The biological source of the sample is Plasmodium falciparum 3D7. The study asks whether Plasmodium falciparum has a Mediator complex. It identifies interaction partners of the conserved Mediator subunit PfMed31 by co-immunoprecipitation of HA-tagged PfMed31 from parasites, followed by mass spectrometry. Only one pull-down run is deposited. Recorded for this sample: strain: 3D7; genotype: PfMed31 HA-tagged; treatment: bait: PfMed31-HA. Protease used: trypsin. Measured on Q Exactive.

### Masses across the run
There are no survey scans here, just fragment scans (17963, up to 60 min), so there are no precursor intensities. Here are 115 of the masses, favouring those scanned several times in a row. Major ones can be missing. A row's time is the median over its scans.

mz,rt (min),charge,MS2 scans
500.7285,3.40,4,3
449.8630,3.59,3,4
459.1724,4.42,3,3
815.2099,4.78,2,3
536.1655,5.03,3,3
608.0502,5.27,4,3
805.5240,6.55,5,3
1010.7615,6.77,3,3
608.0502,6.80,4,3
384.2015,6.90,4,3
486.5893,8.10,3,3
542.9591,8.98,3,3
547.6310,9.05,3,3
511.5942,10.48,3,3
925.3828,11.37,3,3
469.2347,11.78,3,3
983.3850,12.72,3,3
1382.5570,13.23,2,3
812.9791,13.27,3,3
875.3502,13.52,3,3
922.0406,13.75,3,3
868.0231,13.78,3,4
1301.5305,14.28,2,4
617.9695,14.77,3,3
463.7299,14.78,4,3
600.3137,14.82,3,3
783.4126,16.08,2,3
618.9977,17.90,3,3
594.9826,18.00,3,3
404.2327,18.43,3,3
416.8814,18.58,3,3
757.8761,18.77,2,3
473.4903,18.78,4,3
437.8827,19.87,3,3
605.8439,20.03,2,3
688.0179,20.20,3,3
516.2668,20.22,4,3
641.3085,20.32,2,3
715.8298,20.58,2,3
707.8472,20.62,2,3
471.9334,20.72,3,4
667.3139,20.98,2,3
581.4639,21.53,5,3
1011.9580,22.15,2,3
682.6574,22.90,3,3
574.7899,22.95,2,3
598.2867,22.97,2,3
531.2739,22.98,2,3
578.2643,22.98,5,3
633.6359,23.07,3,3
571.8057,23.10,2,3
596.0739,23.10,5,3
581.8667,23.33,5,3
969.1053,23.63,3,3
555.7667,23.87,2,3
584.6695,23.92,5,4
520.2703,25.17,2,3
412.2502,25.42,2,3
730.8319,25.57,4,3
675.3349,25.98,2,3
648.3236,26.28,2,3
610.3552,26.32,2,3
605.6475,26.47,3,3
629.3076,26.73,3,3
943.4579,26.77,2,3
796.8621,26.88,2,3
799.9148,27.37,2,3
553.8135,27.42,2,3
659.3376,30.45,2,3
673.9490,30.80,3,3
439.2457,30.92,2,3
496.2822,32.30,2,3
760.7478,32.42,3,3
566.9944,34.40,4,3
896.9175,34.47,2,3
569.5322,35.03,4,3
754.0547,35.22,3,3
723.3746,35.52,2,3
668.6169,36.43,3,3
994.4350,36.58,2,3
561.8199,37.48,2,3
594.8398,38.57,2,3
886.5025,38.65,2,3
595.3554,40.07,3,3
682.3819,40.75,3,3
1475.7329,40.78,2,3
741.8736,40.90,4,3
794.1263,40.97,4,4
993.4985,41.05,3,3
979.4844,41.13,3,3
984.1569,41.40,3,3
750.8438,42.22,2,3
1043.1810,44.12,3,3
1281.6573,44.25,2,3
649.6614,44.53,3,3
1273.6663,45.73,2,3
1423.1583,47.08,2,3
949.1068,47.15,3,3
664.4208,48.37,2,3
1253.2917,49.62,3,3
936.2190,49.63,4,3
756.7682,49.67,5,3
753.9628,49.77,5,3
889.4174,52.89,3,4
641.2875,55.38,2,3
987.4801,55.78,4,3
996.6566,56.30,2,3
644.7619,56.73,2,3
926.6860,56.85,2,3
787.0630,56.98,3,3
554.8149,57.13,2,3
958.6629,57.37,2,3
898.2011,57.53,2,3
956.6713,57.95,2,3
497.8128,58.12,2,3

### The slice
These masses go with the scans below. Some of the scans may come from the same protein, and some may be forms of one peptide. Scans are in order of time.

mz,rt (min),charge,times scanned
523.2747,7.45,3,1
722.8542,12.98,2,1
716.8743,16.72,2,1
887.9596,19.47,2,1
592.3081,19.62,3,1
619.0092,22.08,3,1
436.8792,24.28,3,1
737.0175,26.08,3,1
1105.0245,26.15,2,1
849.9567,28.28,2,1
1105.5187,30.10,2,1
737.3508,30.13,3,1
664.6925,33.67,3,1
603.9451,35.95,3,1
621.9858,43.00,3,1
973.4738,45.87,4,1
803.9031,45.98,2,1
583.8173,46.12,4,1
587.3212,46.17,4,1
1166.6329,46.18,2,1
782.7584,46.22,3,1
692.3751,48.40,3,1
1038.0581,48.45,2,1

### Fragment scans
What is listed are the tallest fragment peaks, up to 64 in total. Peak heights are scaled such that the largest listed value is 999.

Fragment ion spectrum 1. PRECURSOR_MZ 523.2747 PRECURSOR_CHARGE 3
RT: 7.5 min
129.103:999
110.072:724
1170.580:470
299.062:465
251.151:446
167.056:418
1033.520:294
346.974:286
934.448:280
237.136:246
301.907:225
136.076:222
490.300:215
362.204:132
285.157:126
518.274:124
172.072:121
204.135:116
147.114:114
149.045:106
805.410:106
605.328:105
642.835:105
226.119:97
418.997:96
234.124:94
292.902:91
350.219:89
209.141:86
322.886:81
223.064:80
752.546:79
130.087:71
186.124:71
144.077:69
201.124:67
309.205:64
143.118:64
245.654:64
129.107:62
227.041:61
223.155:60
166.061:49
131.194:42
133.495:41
Plausible peptides:
- NGILHVEAEDKGTGK | confident, 99%
Protein: Endoplasmic reticulum chaperone BIP (PF3D7_0917900, Q8I2X4)
Marked peaks: 147.114 y1, 204.135 y2, 362.204 y4, 490.300 y5, 245.654 y5^2, 605.328 y6, 805.410 y8, 934.448 y9, 1033.520 y10, 1170.580 y11, 172.072 b2, 285.157 b3, 129.103 y1-H2O, 130.087 y1-NH3, 186.124 y2-H2O, 518.274 b5-NH3, 144.077 a2, 209.141 int. HV-CO, 223.155 int. LH-CO, 237.136 int. HV, 251.151 int. LH, 350.219 int. LHV, 110.072 imm. H

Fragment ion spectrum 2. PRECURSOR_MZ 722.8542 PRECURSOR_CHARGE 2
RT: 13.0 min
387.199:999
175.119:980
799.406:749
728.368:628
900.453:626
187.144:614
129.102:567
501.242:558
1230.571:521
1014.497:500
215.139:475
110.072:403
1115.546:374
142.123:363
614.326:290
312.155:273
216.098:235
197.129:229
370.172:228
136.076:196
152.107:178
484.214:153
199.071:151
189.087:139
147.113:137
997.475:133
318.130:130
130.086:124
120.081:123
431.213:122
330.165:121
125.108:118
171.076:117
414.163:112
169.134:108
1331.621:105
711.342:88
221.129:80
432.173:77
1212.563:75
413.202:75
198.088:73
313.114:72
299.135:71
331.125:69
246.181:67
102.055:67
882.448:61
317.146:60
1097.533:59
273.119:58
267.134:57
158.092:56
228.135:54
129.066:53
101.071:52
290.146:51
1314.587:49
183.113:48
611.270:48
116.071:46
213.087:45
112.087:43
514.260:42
Plausible peptides:
- LTDTNTANLNPDR | confident, 99%
Protein: Signal recognition particle subunit SRP72, putative (PF3D7_1136400, Q8II00)
Marked peaks: 175.119 y1, 290.146 y2, 387.199 y3, 501.242 y4, 614.326 y5, 728.368 y6, 799.406 y7, 900.453 y8, 1014.497 y9, 1115.546 y10, 1230.571 y11, 1331.621 y12, 215.139 b2, 330.165 b3, 431.213 b4, 158.092 y1-NH3, 273.119 y2-NH3, 370.172 y3-NH3, 484.214 y4-NH3, 711.342 y6-NH3, 882.448 y8-H2O, 997.475 y9-NH3, 1097.533 y10-H2O, 1212.563 y11-H2O, 1314.587 y12-NH3, 197.129 b2-H2O, 312.155 b3-H2O, 413.202 b4-H2O, 187.144 a2, 198.088 int. TN-H2O, 213.087 int. PD, 216.098 int. TN, 228.135 int. NL, 299.135 int. TNT-H2O, 313.114 int. DTN-H2O, 317.146 int. TNT, 318.130 int. TDT, 331.125 int. DTN, 432.173 int. TDTN, 112.087 imm. R-NH3

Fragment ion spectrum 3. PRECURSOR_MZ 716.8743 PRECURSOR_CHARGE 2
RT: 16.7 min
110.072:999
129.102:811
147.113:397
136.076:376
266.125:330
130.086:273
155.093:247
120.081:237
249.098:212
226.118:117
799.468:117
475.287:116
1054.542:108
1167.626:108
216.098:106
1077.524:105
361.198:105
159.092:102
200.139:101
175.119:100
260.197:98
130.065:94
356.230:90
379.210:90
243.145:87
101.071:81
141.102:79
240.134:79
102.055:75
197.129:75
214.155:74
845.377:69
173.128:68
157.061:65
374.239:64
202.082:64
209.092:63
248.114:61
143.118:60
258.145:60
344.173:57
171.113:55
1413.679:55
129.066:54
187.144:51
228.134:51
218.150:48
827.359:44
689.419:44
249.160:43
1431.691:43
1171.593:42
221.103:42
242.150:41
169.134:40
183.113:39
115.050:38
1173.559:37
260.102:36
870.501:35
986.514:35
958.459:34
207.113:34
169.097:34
Plausible peptides:
- HQIYSDTITNIK | confident, 99%
Protein: WD repeat-containing protein, putative (PF3D7_1029200, Q8IJB3)
Marked peaks: 147.113 y1, 260.197 y2, 374.239 y3, 475.287 y4, 689.419 y6, 1054.542 y9, 1167.626 y10, 266.125 b2, 379.210 b3, 845.377 b7, 958.459 b8, 1173.559 b10, 129.102 y1-H2O, 130.086 y1-NH3, 356.230 y3-H2O, 248.114 b2-H2O, 249.098 b2-NH3, 361.198 b3-H2O, 200.139 int. NI-CO, 214.155 int. QI-CO, 216.098 int. TN, 228.134 int. NI, 242.150 int. QI, 101.071 imm. Q, 110.072 imm. H, 136.076 imm. Y

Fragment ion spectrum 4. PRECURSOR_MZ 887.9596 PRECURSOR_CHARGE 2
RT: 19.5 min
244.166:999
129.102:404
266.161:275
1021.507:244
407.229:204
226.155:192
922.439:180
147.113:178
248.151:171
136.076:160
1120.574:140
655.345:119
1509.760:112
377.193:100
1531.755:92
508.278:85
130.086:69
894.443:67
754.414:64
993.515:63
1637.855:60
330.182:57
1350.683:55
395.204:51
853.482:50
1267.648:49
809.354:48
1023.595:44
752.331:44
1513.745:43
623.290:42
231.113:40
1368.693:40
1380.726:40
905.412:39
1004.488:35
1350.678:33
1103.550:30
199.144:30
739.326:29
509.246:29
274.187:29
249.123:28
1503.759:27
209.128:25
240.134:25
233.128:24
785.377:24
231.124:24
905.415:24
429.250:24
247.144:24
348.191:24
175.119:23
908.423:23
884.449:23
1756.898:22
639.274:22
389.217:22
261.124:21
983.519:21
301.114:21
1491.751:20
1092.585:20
Plausible peptides:
- HKENNEGIVVFTYPK | confident, 99%
Protein: Peroxiredoxin (PF3D7_1027300, Q8IJD0)
Marked peaks: 147.113 y1, 244.166 y2, 407.229 y3, 508.278 y4, 655.345 y5, 754.414 y6, 853.482 y7, 1023.595 y9, 1380.726 y12, 1509.760 y13, 1637.855 y14, 266.161 b2, 395.204 b3, 509.246 b4, 623.290 b5, 752.331 b6, 809.354 b7, 922.439 b8, 1021.507 b9, 1120.574 b10, 1267.648 b11, 1368.693 b12, 1531.755 b13, 129.102 y1-H2O, 130.086 y1-NH3, 226.155 y2-H2O, 389.217 y3-H2O, 1491.751 y13-H2O, 248.151 b2-H2O, 377.193 b3-H2O, 905.412 b8-NH3, 1004.488 b9-NH3, 1103.550 b10-NH3, 1350.678 b12-H2O, 1513.745 b13-H2O, 894.443 a8, 993.515 a9, 1092.585 a10, 1503.759 a13, 199.144 int. VV, 231.113 int. FT-H2O, 233.128 int. YP-CO, 247.144 int. VF, 249.123 int. FT, 261.124 int. YP, 301.114 int. NEG, 330.182 int. VFT-H2O, 348.191 int. VFT, 136.076 imm. Y

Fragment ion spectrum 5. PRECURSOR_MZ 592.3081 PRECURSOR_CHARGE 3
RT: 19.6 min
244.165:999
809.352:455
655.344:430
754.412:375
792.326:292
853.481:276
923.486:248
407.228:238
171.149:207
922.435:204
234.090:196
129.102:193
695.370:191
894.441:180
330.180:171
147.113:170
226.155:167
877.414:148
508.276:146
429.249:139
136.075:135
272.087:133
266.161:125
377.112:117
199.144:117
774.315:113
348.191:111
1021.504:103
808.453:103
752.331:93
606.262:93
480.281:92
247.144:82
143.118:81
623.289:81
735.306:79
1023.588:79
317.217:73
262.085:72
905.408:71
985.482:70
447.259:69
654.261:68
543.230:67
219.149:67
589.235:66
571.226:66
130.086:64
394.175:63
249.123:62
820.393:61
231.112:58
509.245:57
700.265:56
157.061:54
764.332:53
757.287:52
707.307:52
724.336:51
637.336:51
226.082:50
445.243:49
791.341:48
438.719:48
Same neutral mass as scan 4, in a different charge state and at about the same time. Recurring here: scan 4's y1, y2, y3, y4, y5, y6, y7 and y9.
Plausible peptides:
- HKENNEGIVVFTYPK | confident, 99%
Protein: Peroxiredoxin (PF3D7_1027300, Q8IJD0)
Marked peaks: 147.113 y1, 244.165 y2, 407.228 y3, 508.276 y4, 655.344 y5, 754.412 y6, 853.481 y7, 1023.588 y9, 266.161 b2, 509.245 b4, 623.289 b5, 752.331 b6, 809.352 b7, 922.435 b8, 1021.504 b9, 129.102 y1-H2O, 130.086 y1-NH3, 226.155 y2-H2O, 637.336 y5-H2O, 606.262 b5-NH3, 735.306 b6-NH3, 791.341 b7-H2O, 792.326 b7-NH3, 905.408 b8-NH3, 724.336 a6, 894.441 a8, 171.149 int. VV-CO, 199.144 int. VV, 219.149 int. VF-CO, 231.112 int. FT-H2O, 247.144 int. VF, 249.123 int. FT, 330.180 int. VFT-H2O, 348.191 int. VFT, 447.259 int. VVFT, 136.075 imm. Y

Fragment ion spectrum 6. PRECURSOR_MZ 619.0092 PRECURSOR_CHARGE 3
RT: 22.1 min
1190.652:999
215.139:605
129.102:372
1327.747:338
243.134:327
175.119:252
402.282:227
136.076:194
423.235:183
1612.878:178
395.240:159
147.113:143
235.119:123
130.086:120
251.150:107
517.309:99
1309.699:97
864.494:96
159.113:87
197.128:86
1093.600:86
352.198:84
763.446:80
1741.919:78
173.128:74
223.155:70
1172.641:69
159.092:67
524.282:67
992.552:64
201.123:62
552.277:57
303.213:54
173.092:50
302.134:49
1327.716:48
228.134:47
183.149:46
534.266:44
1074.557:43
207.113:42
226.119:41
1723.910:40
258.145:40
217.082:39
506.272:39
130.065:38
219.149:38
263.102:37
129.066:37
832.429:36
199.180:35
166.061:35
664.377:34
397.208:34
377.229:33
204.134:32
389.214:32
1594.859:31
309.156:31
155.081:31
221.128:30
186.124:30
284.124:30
Plausible peptides:
- LEATLHPTQTVFDVKR | confident, 99%
Protein: Endoplasmic reticulum chaperone BIP (PF3D7_0917900, Q8I2X4)
Marked peaks: 175.119 y1, 303.213 y2, 402.282 y3, 517.309 y4, 664.377 y5, 763.446 y6, 864.494 y7, 992.552 y8, 1093.600 y9, 1190.652 y10, 1327.716 y11, 1612.878 y14, 1741.919 y15, 243.134 b2, 1172.641 y10-H2O, 1309.699 y11-H2O, 1594.859 y14-H2O, 1723.910 y15-H2O, 397.208 b4-H2O, 1074.557 b10-H2O, 215.139 a2, 155.081 int. AT-H2O, 173.092 int. AT, 173.128 int. TV-CO, 201.123 int. TV, 223.155 int. LH-CO, 235.119 int. HP, 251.150 int. LH, 263.102 int. FD, 284.124 int. EAT-H2O, 302.134 int. EAT, 352.198 int. TLH, 423.235 int. ATLH

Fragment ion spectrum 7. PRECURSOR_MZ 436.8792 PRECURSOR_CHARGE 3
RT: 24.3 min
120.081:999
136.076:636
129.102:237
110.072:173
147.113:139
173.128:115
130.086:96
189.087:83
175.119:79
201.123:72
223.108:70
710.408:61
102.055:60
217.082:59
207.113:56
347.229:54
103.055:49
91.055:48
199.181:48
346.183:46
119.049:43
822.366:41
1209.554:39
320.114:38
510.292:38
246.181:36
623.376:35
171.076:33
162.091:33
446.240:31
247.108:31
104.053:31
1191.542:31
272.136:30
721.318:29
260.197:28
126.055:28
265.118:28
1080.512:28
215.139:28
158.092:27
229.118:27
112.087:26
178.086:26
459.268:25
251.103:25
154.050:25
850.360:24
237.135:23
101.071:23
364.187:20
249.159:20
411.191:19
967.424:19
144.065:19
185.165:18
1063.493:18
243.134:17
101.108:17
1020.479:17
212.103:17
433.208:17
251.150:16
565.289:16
Plausible peptides:
- VEILNNELGNR and a calcium ion in place of two protons (+37.947 Da), position not fixed by the fragments | tentative, 40%
- other | tentative, 60%
Protein: Endoplasmic reticulum chaperone BIP (PF3D7_0917900, Q8I2X4), if the peptide is right
Marked peaks: 175.119 y1, 346.183 y3, 459.268 y4, 967.424 y8, 1080.512 y9, 1209.554 y10, 229.118 b2, 850.360 b7, 1020.479 b9, 158.092 y1-NH3, 272.136 y2-NH3, 1063.493 y9-NH3, 1191.542 y10-H2O, 201.123 a2, 822.366 a7, 102.055 imm. E, 112.087 imm. R-NH3

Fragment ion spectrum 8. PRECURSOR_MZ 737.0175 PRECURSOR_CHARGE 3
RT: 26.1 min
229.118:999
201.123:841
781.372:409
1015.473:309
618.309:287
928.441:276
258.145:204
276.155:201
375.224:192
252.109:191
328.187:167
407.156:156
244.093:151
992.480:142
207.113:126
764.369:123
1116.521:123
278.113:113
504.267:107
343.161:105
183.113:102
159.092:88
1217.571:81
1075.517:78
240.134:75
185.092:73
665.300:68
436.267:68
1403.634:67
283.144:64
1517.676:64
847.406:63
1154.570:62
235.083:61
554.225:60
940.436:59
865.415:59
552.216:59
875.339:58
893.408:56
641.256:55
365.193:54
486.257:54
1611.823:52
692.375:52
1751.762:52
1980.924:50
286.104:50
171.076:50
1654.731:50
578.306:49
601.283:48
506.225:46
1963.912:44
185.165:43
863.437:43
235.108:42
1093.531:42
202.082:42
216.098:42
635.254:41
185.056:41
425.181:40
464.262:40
Plausible peptides:
- VEVLNHNGETTSFYNEVEK | confident, 99%
Protein: Peroxiredoxin (PF3D7_1027300, Q8IJD0)
Marked peaks: 276.155 y2, 375.224 y3, 504.267 y4, 618.309 y5, 781.372 y6, 928.441 y7, 1015.473 y8, 1116.521 y9, 1217.571 y10, 1403.634 y12, 1517.676 y13, 1654.731 y14, 1980.924 y17, 229.118 b2, 328.187 b3, 692.375 b6, 863.437 b8, 992.480 b9, 1093.531 b10, 258.145 y2-H2O, 486.257 y4-H2O, 601.283 y5-NH3, 665.300 y11-NH3^2, 1751.762 y15-NH3, 1963.912 y17-NH3, 1075.517 b10-H2O, 201.123 a2, 207.113 int. SF-CO, 216.098 int. NE-CO, 235.108 int. SF, 244.093 int. NE, 252.109 int. NH, 278.113 int. YN, 343.161 int. NEV, 365.193 int. LNH, 407.156 int. YNE, 425.181 int. FYN, 464.262 int. VLNH, 506.225 int. YNEV, 554.225 int. FYNE

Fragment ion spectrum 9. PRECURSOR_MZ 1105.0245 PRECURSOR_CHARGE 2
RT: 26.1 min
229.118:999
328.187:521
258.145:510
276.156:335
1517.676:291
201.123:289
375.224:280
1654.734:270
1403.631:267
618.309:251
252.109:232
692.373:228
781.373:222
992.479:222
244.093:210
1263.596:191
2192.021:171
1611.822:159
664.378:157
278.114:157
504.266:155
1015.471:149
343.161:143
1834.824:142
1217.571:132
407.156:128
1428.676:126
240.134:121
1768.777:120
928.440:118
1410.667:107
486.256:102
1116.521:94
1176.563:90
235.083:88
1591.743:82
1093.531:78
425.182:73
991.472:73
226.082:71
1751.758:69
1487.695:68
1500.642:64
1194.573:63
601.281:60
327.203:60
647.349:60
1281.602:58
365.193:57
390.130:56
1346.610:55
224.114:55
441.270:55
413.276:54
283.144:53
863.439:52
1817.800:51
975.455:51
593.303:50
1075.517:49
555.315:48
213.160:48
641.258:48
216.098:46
The same neutral mass as scan 8, in a different charge state and at about the same time. Recurring here: scan 8's y6, y7, y8, y9, y10, y12, y13 and y14.
Plausible peptides:
- VEVLNHNGETTSFYNEVEK | confident, 99%
Protein: Peroxiredoxin (PF3D7_1027300, Q8IJD0)
Marked peaks: 276.156 y2, 375.224 y3, 504.266 y4, 618.309 y5, 781.373 y6, 928.440 y7, 1015.471 y8, 1116.521 y9, 1217.571 y10, 1346.610 y11, 1403.631 y12, 1517.676 y13, 1654.734 y14, 1768.777 y15, 229.118 b2, 328.187 b3, 441.270 b4, 555.315 b5, 692.373 b6, 863.439 b8, 992.479 b9, 1093.531 b10, 1194.573 b11, 1281.602 b12, 1428.676 b13, 1591.743 b14, 1834.824 b16, 258.145 y2-H2O, 486.256 y4-H2O, 601.281 y5-NH3, 1500.642 y13-NH3, 1751.758 y15-NH3, 975.455 b9-NH3, 1075.517 b10-H2O, 1176.563 b11-H2O, 1263.596 b12-H2O, 1410.667 b13-H2O, 1817.800 b16-NH3, 201.123 a2, 413.276 a4, 664.378 a6, 213.160 int. VL, 216.098 int. NE-CO, 224.114 int. NH-CO, 226.082 int. NE-H2O, 244.093 int. NE, 252.109 int. NH, 278.114 int. YN, 327.203 int. VLN, 343.161 int. NEV, 365.193 int. LNH, 407.156 int. YNE, 425.182 int. FYN

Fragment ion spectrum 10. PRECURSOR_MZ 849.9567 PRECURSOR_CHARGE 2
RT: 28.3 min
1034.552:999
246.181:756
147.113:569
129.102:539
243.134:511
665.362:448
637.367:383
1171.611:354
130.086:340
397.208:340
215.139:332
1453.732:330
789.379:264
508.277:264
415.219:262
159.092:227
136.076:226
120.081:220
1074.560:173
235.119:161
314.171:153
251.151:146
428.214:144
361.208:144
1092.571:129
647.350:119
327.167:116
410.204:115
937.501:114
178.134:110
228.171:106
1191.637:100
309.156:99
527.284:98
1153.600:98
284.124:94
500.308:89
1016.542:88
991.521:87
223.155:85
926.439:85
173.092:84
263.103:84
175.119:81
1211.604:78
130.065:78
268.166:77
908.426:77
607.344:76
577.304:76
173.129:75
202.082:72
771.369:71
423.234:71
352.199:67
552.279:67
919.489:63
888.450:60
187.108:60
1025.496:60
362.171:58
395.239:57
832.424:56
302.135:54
Against scan 6, this peptide measures about 156.11 Da lighter. The peaks in common include scan 6's b2. Shifted by that mass: that scan's y3 to 246.181 (y2 here), y4 to 361.208 (y3 here), y5 to 508.277 (y4 here), y6 to 607.344 (y5 here), y9 to 937.501 (y8 here).
Plausible peptides:
- LEATLHPTQTVFDVK | confident, 99%
Protein: Endoplasmic reticulum chaperone BIP (PF3D7_0917900, Q8I2X4)
Marked peaks: 147.113 y1, 246.181 y2, 361.208 y3, 508.277 y4, 607.344 y5, 937.501 y8, 1034.552 y9, 1171.611 y10, 243.134 b2, 314.171 b3, 415.219 b4, 665.362 b6, 991.521 b9, 1092.571 b10, 1191.637 b11, 1453.732 b13, 129.102 y1-H2O, 130.086 y1-NH3, 228.171 y2-H2O, 919.489 y8-H2O, 1016.542 y9-H2O, 1153.600 y10-H2O, 577.304 y10-H2O^2, 397.208 b4-H2O, 647.350 b6-H2O, 423.234 b8-H2O^2, 1074.560 b10-H2O, 215.139 a2, 637.367 a6, 173.092 int. AT, 223.155 int. LH-CO, 235.119 int. HP, 251.151 int. LH, 263.103 int. FD, 284.124 int. EAT-H2O, 302.135 int. EAT, 309.156 int. PTQ-H2O, 327.167 int. PTQ, 352.199 int. TLH, 362.171 int. VFD, 428.214 int. PTQT, 527.284 int. PTQTV, 120.081 imm. F

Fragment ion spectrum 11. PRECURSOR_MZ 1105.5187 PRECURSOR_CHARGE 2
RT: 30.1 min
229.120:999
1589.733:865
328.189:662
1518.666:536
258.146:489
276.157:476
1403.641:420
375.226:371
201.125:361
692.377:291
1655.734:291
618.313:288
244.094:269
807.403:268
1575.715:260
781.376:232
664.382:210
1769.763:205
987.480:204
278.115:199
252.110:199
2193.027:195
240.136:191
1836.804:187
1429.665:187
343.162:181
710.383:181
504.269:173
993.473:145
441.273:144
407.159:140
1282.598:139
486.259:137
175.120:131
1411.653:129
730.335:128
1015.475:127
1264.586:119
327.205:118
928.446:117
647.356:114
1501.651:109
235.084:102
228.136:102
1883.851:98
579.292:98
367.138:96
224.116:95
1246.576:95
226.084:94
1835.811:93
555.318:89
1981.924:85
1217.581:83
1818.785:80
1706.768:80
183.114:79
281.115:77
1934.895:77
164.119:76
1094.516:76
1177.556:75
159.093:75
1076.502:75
Compared with scan 9, the neutral mass is about 0.99 Da heavier. The peaks in common include scan 9's y3, y4, y5, y6, y7, y8, y10 and y12. Moved by the same mass: that scan's b9 to 993.473, b10 to 1094.516, b12 to 1282.598, b13 to 1429.665, b16 to 1835.811.
Plausible peptides:
- VEVLNHN(+0.98)GETTSFYNEVEK | confident, 99%
Protein: Peroxiredoxin (PF3D7_1027300, Q8IJD0)
Marked peaks: 276.157 y2, 375.226 y3, 504.269 y4, 618.313 y5, 781.376 y6, 928.446 y7, 1015.475 y8, 1217.581 y10, 1403.641 y12, 1518.666 y13, 1655.734 y14, 1769.763 y15, 1981.924 y17, 229.120 b2, 328.189 b3, 441.273 b4, 555.318 b5, 692.377 b6, 807.403 b7, 993.473 b9, 1094.516 b10, 1282.598 b12, 1429.665 b13, 1706.768 b15, 1835.811 b16, 1934.895 b17, 258.146 y2-H2O, 486.259 y4-H2O, 1501.651 y13-NH3, 1076.502 b10-H2O, 1177.556 b11-H2O, 1264.586 b12-H2O, 1411.653 b13-H2O, 1575.715 b14-NH3, 1818.785 b16-NH3, 201.125 a2, 664.382 a6, 224.116 int. NH-CO, 226.084 int. NE-H2O, 228.136 int. LN, 244.094 int. NE, 252.110 int. NH, 278.115 int. YN, 327.205 int. VLN, 343.162 int. NEV, 367.138 int. NHN(+0.98), 407.159 int. YNE, 1836.804 b16 iso1

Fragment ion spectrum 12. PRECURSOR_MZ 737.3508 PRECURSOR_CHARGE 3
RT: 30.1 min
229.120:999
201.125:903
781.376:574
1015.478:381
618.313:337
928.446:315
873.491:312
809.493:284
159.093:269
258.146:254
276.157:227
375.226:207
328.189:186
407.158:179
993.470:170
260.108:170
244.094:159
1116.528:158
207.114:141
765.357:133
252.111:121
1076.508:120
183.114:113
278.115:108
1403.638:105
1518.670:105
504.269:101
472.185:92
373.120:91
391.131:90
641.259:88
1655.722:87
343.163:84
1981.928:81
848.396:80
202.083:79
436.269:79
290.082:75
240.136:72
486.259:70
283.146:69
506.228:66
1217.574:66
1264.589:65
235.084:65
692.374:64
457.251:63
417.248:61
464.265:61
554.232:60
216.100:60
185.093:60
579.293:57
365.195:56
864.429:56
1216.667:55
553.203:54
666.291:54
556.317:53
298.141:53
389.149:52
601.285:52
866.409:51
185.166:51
Same neutral mass as scan 11, at another charge and at about the same time. Recurring here: that scan's y6, y7, y8, y10, y12, y13, y14 and y17.
Plausible peptides:
- VEVLNHN(+0.98)GETTSFYNEVEK | fairly confident, 90%
Protein: Peroxiredoxin (PF3D7_1027300, Q8IJD0)
Marked peaks: 276.157 y2, 375.226 y3, 504.269 y4, 618.313 y5, 781.376 y6, 928.446 y7, 1015.478 y8, 1116.528 y9, 1217.574 y10, 1403.638 y12, 1518.670 y13, 1655.722 y14, 1981.928 y17, 229.120 b2, 328.189 b3, 692.374 b6, 864.429 b8, 993.470 b9, 258.146 y2-H2O, 486.259 y4-H2O, 601.285 y5-NH3, 1076.508 b10-H2O, 1264.589 b12-H2O, 201.125 a2, 216.100 int. NE-CO, 244.094 int. NE, 252.111 int. NH, 278.115 int. YN, 343.163 int. NEV, 365.195 int. LNH, 389.149 int. YNE-H2O, 407.158 int. YNE, 464.265 int. VLNH, 506.228 int. YNEV, 554.232 int. FYNE

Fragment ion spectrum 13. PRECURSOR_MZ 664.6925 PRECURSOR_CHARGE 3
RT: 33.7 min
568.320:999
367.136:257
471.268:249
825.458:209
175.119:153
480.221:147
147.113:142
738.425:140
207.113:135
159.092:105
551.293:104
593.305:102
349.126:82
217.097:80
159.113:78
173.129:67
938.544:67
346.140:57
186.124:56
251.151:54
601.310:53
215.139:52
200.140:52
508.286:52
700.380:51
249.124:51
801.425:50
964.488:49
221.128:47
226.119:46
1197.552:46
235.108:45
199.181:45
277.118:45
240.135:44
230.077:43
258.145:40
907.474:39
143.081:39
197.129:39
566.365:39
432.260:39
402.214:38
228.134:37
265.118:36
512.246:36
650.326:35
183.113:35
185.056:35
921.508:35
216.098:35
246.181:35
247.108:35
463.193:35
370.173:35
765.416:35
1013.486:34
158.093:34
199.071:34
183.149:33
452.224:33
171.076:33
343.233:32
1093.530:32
Plausible peptides:
- DNHLLGKFELSGIPPAQR | confident, 99%
Protein: Endoplasmic reticulum chaperone BIP (PF3D7_0917900, Q8I2X4)
Marked peaks: 175.119 y1, 471.268 y4, 568.320 y5, 738.425 y7, 825.458 y8, 938.544 y9, 230.077 b2, 367.136 b3, 480.221 b4, 593.305 b5, 650.326 b6, 158.093 y1-NH3, 551.293 y5-NH3, 921.508 y9-NH3, 349.126 b3-H2O, 463.193 b4-NH3, 907.474 b8-H2O, 801.425 b15-NH3^2, 452.224 a4, 186.124 int. GK, 240.135 int. LSG-H2O, 249.124 int. FE-CO, 251.151 int. HL, 258.145 int. LSG, 277.118 int. FE

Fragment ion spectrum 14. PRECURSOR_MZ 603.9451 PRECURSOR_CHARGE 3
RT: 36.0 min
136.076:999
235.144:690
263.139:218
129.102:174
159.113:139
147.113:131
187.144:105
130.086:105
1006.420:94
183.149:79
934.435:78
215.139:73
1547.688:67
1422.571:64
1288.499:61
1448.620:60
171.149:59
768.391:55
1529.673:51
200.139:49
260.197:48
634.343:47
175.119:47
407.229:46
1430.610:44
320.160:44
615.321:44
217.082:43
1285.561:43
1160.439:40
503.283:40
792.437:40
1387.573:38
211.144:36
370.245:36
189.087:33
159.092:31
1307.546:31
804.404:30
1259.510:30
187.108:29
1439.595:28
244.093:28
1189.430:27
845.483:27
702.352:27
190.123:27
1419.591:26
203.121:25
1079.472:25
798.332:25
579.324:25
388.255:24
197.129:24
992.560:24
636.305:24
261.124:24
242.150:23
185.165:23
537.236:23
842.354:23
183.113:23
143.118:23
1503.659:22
Plausible peptides:
- YVVYGLSADTAEDQLK, carrying a calcium ion in place of two protons (+37.947 Da) at an undetermined site | fairly confident, 90%
Protein: Peroxiredoxin (PF3D7_1027300, Q8IJD0)
Marked peaks: 147.113 y1, 260.197 y2, 388.255 y3, 503.283 y4, 804.404 y7, 1285.561 y12, 1448.620 y13, 1547.688 y14, 263.139 b2, 1006.420 b9, 1307.546 b12, 1422.571 b13, 129.102 y1-H2O, 130.086 y1-NH3, 370.245 y3-H2O, 1430.610 y13-H2O, 1529.673 y14-H2O, 235.144 a2, 242.150 int. QL, 244.093 int. DQ, 320.160 int. VYG, 136.076 imm. Y

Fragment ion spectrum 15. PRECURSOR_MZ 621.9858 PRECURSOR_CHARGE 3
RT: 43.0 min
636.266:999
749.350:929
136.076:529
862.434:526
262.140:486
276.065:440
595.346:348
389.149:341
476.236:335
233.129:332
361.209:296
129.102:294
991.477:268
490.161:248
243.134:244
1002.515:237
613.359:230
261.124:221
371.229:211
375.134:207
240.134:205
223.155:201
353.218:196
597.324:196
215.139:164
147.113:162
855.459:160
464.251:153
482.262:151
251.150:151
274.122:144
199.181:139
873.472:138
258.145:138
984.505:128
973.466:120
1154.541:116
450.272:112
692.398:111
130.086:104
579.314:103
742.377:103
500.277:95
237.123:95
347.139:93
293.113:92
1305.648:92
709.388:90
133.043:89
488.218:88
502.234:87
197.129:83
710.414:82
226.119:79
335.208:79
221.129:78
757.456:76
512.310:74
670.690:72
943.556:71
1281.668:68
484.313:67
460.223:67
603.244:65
Plausible peptides:
- EKLELPYELLC(+57.02)DVDK | confident, 99%
Protein: Peroxiredoxin (PF3D7_1027300, Q8IJD0)
Marked peaks: 147.113 y1, 262.140 y2, 361.209 y3, 476.236 y4, 636.266 y5, 749.350 y6, 862.434 y7, 991.477 y8, 1154.541 y9, 258.145 b2, 371.229 b3, 500.277 b4, 613.359 b5, 710.414 b6, 873.472 b7, 1002.515 b8, 129.102 y1-H2O, 130.086 y1-NH3, 973.466 y8-H2O, 240.134 b2-H2O, 353.218 b3-H2O, 482.262 b4-H2O, 595.346 b5-H2O, 692.398 b6-H2O, 855.459 b7-H2O, 984.505 b8-H2O, 215.139 int. LE-CO, 233.129 int. PY-CO, 243.134 int. LE, 261.124 int. PY, 274.122 int. LC(+57.02), 276.065 int. C(+57.02)D, 293.113 int. YE, 375.134 int. C(+57.02)DV, 389.149 int. LC(+57.02)D, 484.313 int. KLEL, 488.218 int. LC(+57.02)DV, 490.161 int. C(+57.02)DVD, 502.234 int. LLC(+57.02)D, 133.043 imm. C(cam), 136.076 imm. Y

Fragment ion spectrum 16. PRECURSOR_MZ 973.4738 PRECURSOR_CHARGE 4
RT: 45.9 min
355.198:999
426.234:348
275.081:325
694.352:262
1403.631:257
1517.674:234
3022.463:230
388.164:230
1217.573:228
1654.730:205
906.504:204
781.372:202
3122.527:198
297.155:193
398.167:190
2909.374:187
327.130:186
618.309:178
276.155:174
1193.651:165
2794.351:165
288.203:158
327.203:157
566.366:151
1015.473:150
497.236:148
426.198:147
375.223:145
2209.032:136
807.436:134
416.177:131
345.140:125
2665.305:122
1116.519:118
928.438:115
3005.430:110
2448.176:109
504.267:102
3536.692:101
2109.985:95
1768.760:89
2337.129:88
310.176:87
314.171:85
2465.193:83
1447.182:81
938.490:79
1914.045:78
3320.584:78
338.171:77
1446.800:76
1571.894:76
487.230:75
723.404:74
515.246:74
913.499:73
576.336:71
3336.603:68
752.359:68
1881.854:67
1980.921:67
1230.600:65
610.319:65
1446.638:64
Against scan 9, the neutral mass is about 1681.83 Da heavier. Shared peaks include that scan's y6, y7, y8, y9, y10, y12, y13 and y14.
Plausible peptides:
- (+42.01)-AQLAENTVLDESIQKVEVLNHNGETTSFYNEVEK | confident, 99%
Protein: Peroxiredoxin (PF3D7_1027300, Q8IJD0)
Marked peaks: 276.155 y2, 375.223 y3, 504.267 y4, 618.309 y5, 781.372 y6, 928.438 y7, 1015.473 y8, 1116.519 y9, 1217.573 y10, 1403.631 y12, 1517.674 y13, 1654.730 y14, 1881.854 y16, 1980.921 y17, 2109.985 y18, 2209.032 y19, 2337.129 y20, 2465.193 y21, 2665.305 y23, 2794.351 y24, 2909.374 y25, 3022.463 y26, 3336.603 y29, 3536.692 y31, 355.198 b3, 426.234 b4, 2448.176 y21-NH3, 3005.430 y26-NH3, 338.171 b3-NH3, 752.359 b7-H2O, 327.203 a3, 314.171 int. LAE, 327.130 int. ENT-H2O, 345.140 int. ENT, 416.177 int. AENT

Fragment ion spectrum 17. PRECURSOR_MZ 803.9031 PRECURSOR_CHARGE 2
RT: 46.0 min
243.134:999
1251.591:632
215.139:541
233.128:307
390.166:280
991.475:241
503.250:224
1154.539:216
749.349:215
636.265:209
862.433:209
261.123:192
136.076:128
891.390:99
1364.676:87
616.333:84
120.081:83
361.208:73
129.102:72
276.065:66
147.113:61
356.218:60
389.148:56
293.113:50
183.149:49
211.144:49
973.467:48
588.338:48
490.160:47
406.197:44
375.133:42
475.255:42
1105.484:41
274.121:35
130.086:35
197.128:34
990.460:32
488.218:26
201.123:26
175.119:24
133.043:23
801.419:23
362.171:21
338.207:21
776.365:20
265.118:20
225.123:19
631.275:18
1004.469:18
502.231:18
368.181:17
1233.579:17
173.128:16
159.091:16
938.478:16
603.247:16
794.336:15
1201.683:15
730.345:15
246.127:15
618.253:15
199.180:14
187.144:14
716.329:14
Compared with scan 15, the neutral mass is about 257.14 Da lighter. The peaks in common include that scan's y1, y3, y5, y6, y7, y8 and y9. Moved by the same mass: that scan's b4 to 243.134 (b2 here), b5 to 356.218 (b3 here), b7 to 616.333 (b5 here).
Plausible peptides:
- LELPYELLC(+57.02)DVDK | confident, 99%
Protein: Peroxiredoxin (PF3D7_1027300, Q8IJD0)
Marked peaks: 147.113 y1, 361.208 y3, 636.265 y5, 749.349 y6, 862.433 y7, 991.475 y8, 1154.539 y9, 1251.591 y10, 1364.676 y11, 243.134 b2, 356.218 b3, 616.333 b5, 129.102 y1-H2O, 130.086 y1-NH3, 618.253 y5-H2O, 973.467 y8-H2O, 1233.579 y10-H2O, 225.123 b2-H2O, 338.207 b3-H2O, 215.139 a2, 588.338 a5, 183.149 int. LP-CO, 211.144 int. LP, 233.128 int. PY-CO, 246.127 int. LC(+57.02)-CO, 261.123 int. PY, 265.118 int. YE-CO, 274.121 int. LC(+57.02), 276.065 int. C(+57.02)D, 293.113 int. YE, 375.133 int. C(+57.02)DV, 389.148 int. LC(+57.02)D, 390.166 int. PYE, 406.197 int. YEL, 488.218 int. LC(+57.02)DV, 490.160 int. C(+57.02)DVD, 502.231 int. LLC(+57.02)D, 503.250 int. ELPY, 776.365 int. PYELLC(+57.02), 133.043 imm. C(cam), 136.076 imm. Y

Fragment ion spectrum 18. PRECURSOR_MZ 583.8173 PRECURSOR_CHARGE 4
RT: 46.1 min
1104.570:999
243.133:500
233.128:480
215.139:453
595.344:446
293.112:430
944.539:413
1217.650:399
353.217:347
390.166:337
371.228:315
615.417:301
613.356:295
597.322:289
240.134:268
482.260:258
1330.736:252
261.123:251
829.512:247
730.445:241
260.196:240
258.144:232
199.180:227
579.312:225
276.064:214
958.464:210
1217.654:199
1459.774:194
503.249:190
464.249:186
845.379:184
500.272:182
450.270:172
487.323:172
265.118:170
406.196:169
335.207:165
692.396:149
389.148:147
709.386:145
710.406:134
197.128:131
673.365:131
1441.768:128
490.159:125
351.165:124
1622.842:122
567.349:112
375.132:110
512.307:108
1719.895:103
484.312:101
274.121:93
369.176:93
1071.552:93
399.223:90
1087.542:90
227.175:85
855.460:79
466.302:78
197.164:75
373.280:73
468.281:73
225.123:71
Compared with scan 15, the neutral mass is about 468.30 Da heavier. Shared peaks include that scan's b2, b3, b4, b5 and b6. Shifted by that mass: that scan's y1 to 615.417 (y5 here), y2 to 730.445 (y6 here), y3 to 829.512 (y7 here), y4 to 944.539 (y8 here), y5 to 1104.570 (y9 here).
Plausible peptides:
- EKLELPYELLC(+57.02)DVDKNLLK | confident, 99%
Protein: Peroxiredoxin (PF3D7_1027300, Q8IJD0)
Marked peaks: 260.196 y2, 373.280 y3, 487.323 y4, 615.417 y5, 730.445 y6, 829.512 y7, 944.539 y8, 1104.570 y9, 1217.654 y10, 1330.736 y11, 1459.774 y12, 1622.842 y13, 1719.895 y14, 258.144 b2, 371.228 b3, 500.272 b4, 613.356 b5, 710.406 b6, 1087.542 y9-NH3, 1441.768 y12-H2O, 240.134 b2-H2O, 353.217 b3-H2O, 482.260 b4-H2O, 595.344 b5-H2O, 692.396 b6-H2O, 855.460 b7-H2O, 579.312 precursor-H2O^4, 199.180 int. LL-CO, 215.139 int. LE-CO, 225.123 int. LE-H2O, 227.175 int. LL, 233.128 int. PY-CO, 243.133 int. LE, 261.123 int. PY, 265.118 int. YE-CO, 274.121 int. LC(+57.02), 276.064 int. C(+57.02)D, 293.112 int. YE, 375.132 int. C(+57.02)DV, 389.148 int. LC(+57.02)D, 390.166 int. PYE, 406.196 int. YEL, 484.312 int. KLEL, 490.159 int. C(+57.02)DVD, 503.249 int. ELPY

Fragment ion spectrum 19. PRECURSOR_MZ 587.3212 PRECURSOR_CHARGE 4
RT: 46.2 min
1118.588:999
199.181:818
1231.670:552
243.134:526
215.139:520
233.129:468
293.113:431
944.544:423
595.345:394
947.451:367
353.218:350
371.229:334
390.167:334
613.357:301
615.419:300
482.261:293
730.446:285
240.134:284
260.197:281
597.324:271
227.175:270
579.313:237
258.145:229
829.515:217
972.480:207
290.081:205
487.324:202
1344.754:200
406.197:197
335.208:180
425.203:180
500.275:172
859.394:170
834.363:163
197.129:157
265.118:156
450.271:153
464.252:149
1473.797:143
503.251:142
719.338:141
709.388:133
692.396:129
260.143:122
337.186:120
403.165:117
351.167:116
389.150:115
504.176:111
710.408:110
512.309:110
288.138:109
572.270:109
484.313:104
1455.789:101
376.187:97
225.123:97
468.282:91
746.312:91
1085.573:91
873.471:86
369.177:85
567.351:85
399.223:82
Relative to scan 18, the neutral mass is about 14.02 Da heavier. Recurring here: scan 18's b5, b6, y2, y4, y5, y6, y7 and y8. Shifted by that mass: that scan's y9 to 1118.588, y10 to 1231.670, y11 to 1344.754, y12 to 1473.797.
Plausible peptides:
- EKLELPYELLC(+71.04)DVDKNLLK | fairly confident, 90%
Protein: Peroxiredoxin (PF3D7_1027300, Q8IJD0)
Marked peaks: 260.197 y2, 487.324 y4, 615.419 y5, 730.446 y6, 829.515 y7, 944.544 y8, 1118.588 y9, 1231.670 y10, 1344.754 y11, 1473.797 y12, 258.145 b2, 371.229 b3, 500.275 b4, 613.357 b5, 710.408 b6, 873.471 b7, 1455.789 y12-H2O, 240.134 b2-H2O, 353.218 b3-H2O, 482.261 b4-H2O, 595.345 b5-H2O, 692.396 b6-H2O, 199.181 int. LL-CO, 215.139 int. LE-CO, 225.123 int. LE-H2O, 227.175 int. LL, 243.134 int. LE, 260.143 int. LC(+71.04)-CO, 265.118 int. YE-CO, 288.138 int. LC(+71.04), 290.081 int. C(+71.04)D, 293.113 int. YE, 389.150 int. C(+71.04)DV, 390.167 int. PYE, 403.165 int. LC(+71.04)D, 406.197 int. YEL, 484.313 int. KLEL, 503.251 int. ELPY, 504.176 int. C(+71.04)DVD

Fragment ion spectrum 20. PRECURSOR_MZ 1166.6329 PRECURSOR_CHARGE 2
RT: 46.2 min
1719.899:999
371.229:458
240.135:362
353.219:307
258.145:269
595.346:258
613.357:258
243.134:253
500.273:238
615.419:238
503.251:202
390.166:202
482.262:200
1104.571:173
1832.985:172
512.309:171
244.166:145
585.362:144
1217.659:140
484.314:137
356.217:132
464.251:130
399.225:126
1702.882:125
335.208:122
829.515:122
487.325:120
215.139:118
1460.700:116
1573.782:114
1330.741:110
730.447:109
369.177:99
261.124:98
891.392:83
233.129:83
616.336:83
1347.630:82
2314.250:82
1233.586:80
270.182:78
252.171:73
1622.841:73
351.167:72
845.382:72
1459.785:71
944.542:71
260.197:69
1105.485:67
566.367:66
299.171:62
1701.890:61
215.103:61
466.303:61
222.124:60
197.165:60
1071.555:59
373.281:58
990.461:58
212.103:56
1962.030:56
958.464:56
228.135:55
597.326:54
The same neutral mass as scan 18, at another charge and at about the same time. Shared peaks include that scan's y7, y8, y9, y10, y11, y12, y13 and y14.
Plausible peptides:
- EKLELPYELLC(+57.02)DVDKNLLK | fairly confident, 90%
Protein: Peroxiredoxin (PF3D7_1027300, Q8IJD0)
Marked peaks: 260.197 y2, 373.281 y3, 487.325 y4, 615.419 y5, 730.447 y6, 829.515 y7, 944.542 y8, 1104.571 y9, 1217.659 y10, 1330.741 y11, 1459.785 y12, 1622.841 y13, 1719.899 y14, 1832.985 y15, 1962.030 y16, 258.145 b2, 371.229 b3, 500.273 b4, 613.357 b5, 1701.890 y14-H2O, 1702.882 y14-NH3, 240.135 b2-H2O, 353.219 b3-H2O, 482.262 b4-H2O, 595.346 b5-H2O, 585.362 a5, 215.103 int. DV, 215.139 int. LE-CO, 228.135 int. NL, 233.129 int. PY-CO, 243.134 int. LE, 261.124 int. PY, 356.217 int. LEL, 390.166 int. PYE, 484.314 int. KLEL, 503.251 int. ELPY, 616.336 int. PYELL

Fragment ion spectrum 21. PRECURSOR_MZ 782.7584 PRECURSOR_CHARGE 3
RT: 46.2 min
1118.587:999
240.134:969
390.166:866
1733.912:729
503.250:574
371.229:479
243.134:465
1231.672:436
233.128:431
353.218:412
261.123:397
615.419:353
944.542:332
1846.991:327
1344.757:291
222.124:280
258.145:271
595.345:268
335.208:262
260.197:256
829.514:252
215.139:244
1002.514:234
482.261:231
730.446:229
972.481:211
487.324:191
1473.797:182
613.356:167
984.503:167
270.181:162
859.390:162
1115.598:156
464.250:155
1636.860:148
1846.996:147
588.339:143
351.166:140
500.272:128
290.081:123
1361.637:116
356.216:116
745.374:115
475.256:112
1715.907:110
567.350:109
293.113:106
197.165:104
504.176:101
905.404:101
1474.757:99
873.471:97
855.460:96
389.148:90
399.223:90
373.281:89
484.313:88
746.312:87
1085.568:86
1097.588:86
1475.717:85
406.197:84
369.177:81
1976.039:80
The same neutral mass as scan 19, in a different charge state and at about the same time. Shared peaks include scan 19's y5, y6, y7, y8, y9, y10, y11 and y12.
Plausible peptides:
- EKLELPYELLC(+71.04)DVDKNLLK | fairly confident, 90%
Protein: Peroxiredoxin (PF3D7_1027300, Q8IJD0)
Marked peaks: 260.197 y2, 373.281 y3, 487.324 y4, 615.419 y5, 730.446 y6, 829.514 y7, 944.542 y8, 1118.587 y9, 1231.672 y10, 1344.757 y11, 1473.797 y12, 1636.860 y13, 1733.912 y14, 1846.996 y15, 1976.039 y16, 258.145 b2, 371.229 b3, 500.272 b4, 613.356 b5, 873.471 b7, 1002.514 b8, 1115.598 b9, 1715.907 y14-H2O, 240.134 b2-H2O, 353.218 b3-H2O, 482.261 b4-H2O, 595.345 b5-H2O, 855.460 b7-H2O, 984.503 b8-H2O, 1097.588 b9-H2O, 215.139 int. LE-CO, 233.128 int. PY-CO, 243.134 int. LE, 261.123 int. PY, 290.081 int. C(+71.04)D, 293.113 int. YE, 356.216 int. LEL, 389.148 int. C(+71.04)DV, 390.166 int. PYE, 406.197 int. YEL, 484.313 int. KLEL, 503.250 int. ELPY, 504.176 int. C(+71.04)DVD

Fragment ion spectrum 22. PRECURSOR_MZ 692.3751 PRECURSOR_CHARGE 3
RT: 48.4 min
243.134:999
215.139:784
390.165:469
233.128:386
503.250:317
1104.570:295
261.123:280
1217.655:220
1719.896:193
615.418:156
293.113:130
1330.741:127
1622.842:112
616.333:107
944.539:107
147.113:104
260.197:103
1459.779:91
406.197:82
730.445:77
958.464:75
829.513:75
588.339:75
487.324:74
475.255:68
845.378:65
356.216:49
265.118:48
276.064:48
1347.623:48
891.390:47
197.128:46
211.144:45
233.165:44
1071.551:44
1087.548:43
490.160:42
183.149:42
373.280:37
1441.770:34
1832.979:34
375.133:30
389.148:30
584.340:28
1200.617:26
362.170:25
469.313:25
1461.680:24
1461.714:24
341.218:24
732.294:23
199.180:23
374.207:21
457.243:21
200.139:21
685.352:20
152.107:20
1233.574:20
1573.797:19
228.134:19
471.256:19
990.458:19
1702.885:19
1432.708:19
Relative to scan 18, this peptide measures about 257.14 Da lighter. The peaks in common include scan 18's y7, y8, y9, y10, y11, y12, y13 and y14. Moved by the same mass: that scan's b4 to 243.134 (b2 here), b5 to 356.216 (b3 here).
Plausible peptides:
- LELPYELLC(+57.02)DVDKNLLK | confident, 99%
Protein: Peroxiredoxin (PF3D7_1027300, Q8IJD0)
Marked peaks: 147.113 y1, 260.197 y2, 373.280 y3, 487.324 y4, 615.418 y5, 730.445 y6, 829.513 y7, 944.539 y8, 1104.570 y9, 1217.655 y10, 1330.741 y11, 1459.779 y12, 1622.842 y13, 1719.896 y14, 1832.979 y15, 243.134 b2, 356.216 b3, 616.333 b5, 469.313 y4-H2O, 1087.548 y9-NH3, 1200.617 y10-NH3, 1441.770 y12-H2O, 215.139 a2, 588.339 a5, 183.149 int. LP-CO, 200.139 int. NL-CO, 211.144 int. LP, 228.134 int. NL, 233.128 int. PY-CO, 261.123 int. PY, 265.118 int. YE-CO, 276.064 int. C(+57.02)D, 293.113 int. YE, 341.218 int. NLL, 374.207 int. LPY, 375.133 int. C(+57.02)DV, 389.148 int. LC(+57.02)D, 390.165 int. PYE, 406.197 int. YEL, 457.243 int. VDKN, 471.256 int. DKNL, 490.160 int. C(+57.02)DVD, 503.250 int. ELPY

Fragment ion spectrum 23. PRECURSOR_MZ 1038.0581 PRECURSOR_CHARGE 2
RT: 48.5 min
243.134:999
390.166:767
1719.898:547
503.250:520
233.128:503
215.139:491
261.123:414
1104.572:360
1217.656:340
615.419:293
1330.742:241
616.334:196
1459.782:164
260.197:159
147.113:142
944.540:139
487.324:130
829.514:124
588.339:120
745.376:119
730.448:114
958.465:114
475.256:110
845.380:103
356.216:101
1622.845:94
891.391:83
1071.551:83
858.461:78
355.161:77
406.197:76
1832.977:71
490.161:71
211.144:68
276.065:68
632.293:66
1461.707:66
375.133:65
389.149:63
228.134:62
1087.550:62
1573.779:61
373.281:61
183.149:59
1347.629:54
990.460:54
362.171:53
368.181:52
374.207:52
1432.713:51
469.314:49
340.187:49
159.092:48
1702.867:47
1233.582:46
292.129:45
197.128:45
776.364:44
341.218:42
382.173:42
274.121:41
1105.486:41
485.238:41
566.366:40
The same neutral mass as scan 22, at another charge and at about the same time. Recurring here: that scan's y8, y9, y10, y11, y12, y13, y14 and y15.
Plausible peptides:
- LELPYELLC(+57.02)DVDKNLLK | confident, 99%
Protein: Peroxiredoxin (PF3D7_1027300, Q8IJD0)
Marked peaks: 147.113 y1, 260.197 y2, 373.281 y3, 487.324 y4, 615.419 y5, 730.448 y6, 829.514 y7, 944.540 y8, 1104.572 y9, 1217.656 y10, 1330.742 y11, 1459.782 y12, 1622.845 y13, 1719.898 y14, 1832.977 y15, 243.134 b2, 356.216 b3, 616.334 b5, 745.376 b6, 858.461 b7, 469.314 y4-H2O, 1087.550 y9-NH3, 215.139 a2, 588.339 a5, 183.149 int. LP-CO, 211.144 int. LP, 228.134 int. NL, 233.128 int. PY-CO, 261.123 int. PY, 274.121 int. LC(+57.02), 276.065 int. C(+57.02)D, 340.187 int. ELP, 341.218 int. NLL, 374.207 int. LPY, 375.133 int. C(+57.02)DV, 389.149 int. LC(+57.02)D, 390.166 int. PYE, 406.197 int. YEL, 490.161 int. C(+57.02)DVD, 503.250 int. ELPY, 776.364 int. PYELLC(+57.02)

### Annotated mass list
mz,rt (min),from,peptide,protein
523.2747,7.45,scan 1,NGILHVEAEDKGTGK,Endoplasmic reticulum chaperone BIP (Q8I2X4)
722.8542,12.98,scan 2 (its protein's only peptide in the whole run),LTDTNTANLNPDR,"Signal recognition particle subunit SRP72, putative (Q8II00) (rests on one peptide)"
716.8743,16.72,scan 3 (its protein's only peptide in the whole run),HQIYSDTITNIK,"WD repeat-containing protein, putative (Q8IJB3) (rests on one peptide)"
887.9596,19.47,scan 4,HKENNEGIVVFTYPK,Peroxiredoxin (Q8IJD0)
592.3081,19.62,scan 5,HKENNEGIVVFTYPK,Peroxiredoxin (Q8IJD0)
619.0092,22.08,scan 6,LEATLHPTQTVFDVKR,Endoplasmic reticulum chaperone BIP (Q8I2X4)
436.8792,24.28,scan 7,VEILNNELGNR + a calcium ion in place of two protons (+37.947 Da) (site open) (only a guess),"Endoplasmic reticulum chaperone BIP (Q8I2X4), if the peptide is right"
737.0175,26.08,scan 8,VEVLNHNGETTSFYNEVEK,Peroxiredoxin (Q8IJD0)
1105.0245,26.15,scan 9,VEVLNHNGETTSFYNEVEK,Peroxiredoxin (Q8IJD0)
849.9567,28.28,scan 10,LEATLHPTQTVFDVK,Endoplasmic reticulum chaperone BIP (Q8I2X4)
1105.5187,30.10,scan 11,VEVLNHN(+0.98)GETTSFYNEVEK,Peroxiredoxin (Q8IJD0)
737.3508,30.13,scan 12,VEVLNHN(+0.98)GETTSFYNEVEK,Peroxiredoxin (Q8IJD0)
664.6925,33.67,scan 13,DNHLLGKFELSGIPPAQR,Endoplasmic reticulum chaperone BIP (Q8I2X4)
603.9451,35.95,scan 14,YVVYGLSADTAEDQLK with a calcium ion in place of two protons (+37.947 Da) (unlocalised),Peroxiredoxin (Q8IJD0)
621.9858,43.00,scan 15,EKLELPYELLC(+57.02)DVDK,Peroxiredoxin (Q8IJD0)
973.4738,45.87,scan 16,(+42.01)-AQLAENTVLDESIQKVEVLNHNGETTSFYNEVEK,Peroxiredoxin (Q8IJD0)
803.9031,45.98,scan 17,LELPYELLC(+57.02)DVDK,Peroxiredoxin (Q8IJD0)
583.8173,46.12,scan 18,EKLELPYELLC(+57.02)DVDKNLLK,Peroxiredoxin (Q8IJD0)
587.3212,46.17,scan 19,EKLELPYELLC(+71.04)DVDKNLLK,Peroxiredoxin (Q8IJD0)
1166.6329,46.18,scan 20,EKLELPYELLC(+57.02)DVDKNLLK,Peroxiredoxin (Q8IJD0)
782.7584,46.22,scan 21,EKLELPYELLC(+71.04)DVDKNLLK,Peroxiredoxin (Q8IJD0)
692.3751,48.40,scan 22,LELPYELLC(+57.02)DVDKNLLK,Peroxiredoxin (Q8IJD0)
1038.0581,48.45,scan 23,LELPYELLC(+57.02)DVDKNLLK,Peroxiredoxin (Q8IJD0)

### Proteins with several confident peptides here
- Scans 1, 6, 10 and 13: 4 peptides of Endoplasmic reticulum chaperone BIP (PF3D7_0917900, Q8I2X4). These scans cover residues 81-96, 471-488 and 502-516 of its 652 residues. Scan 7 may belong here too.
- Scans 4, 5, 8, 9, 11, 12, 14, 15, 16, 17, 18, 19, 20, 21, 22 and 23: 8 peptides of Peroxiredoxin (PF3D7_1027300, Q8IJD0). These scans cover residues 2-50, 75-90 and 93-111 of its 393 residues.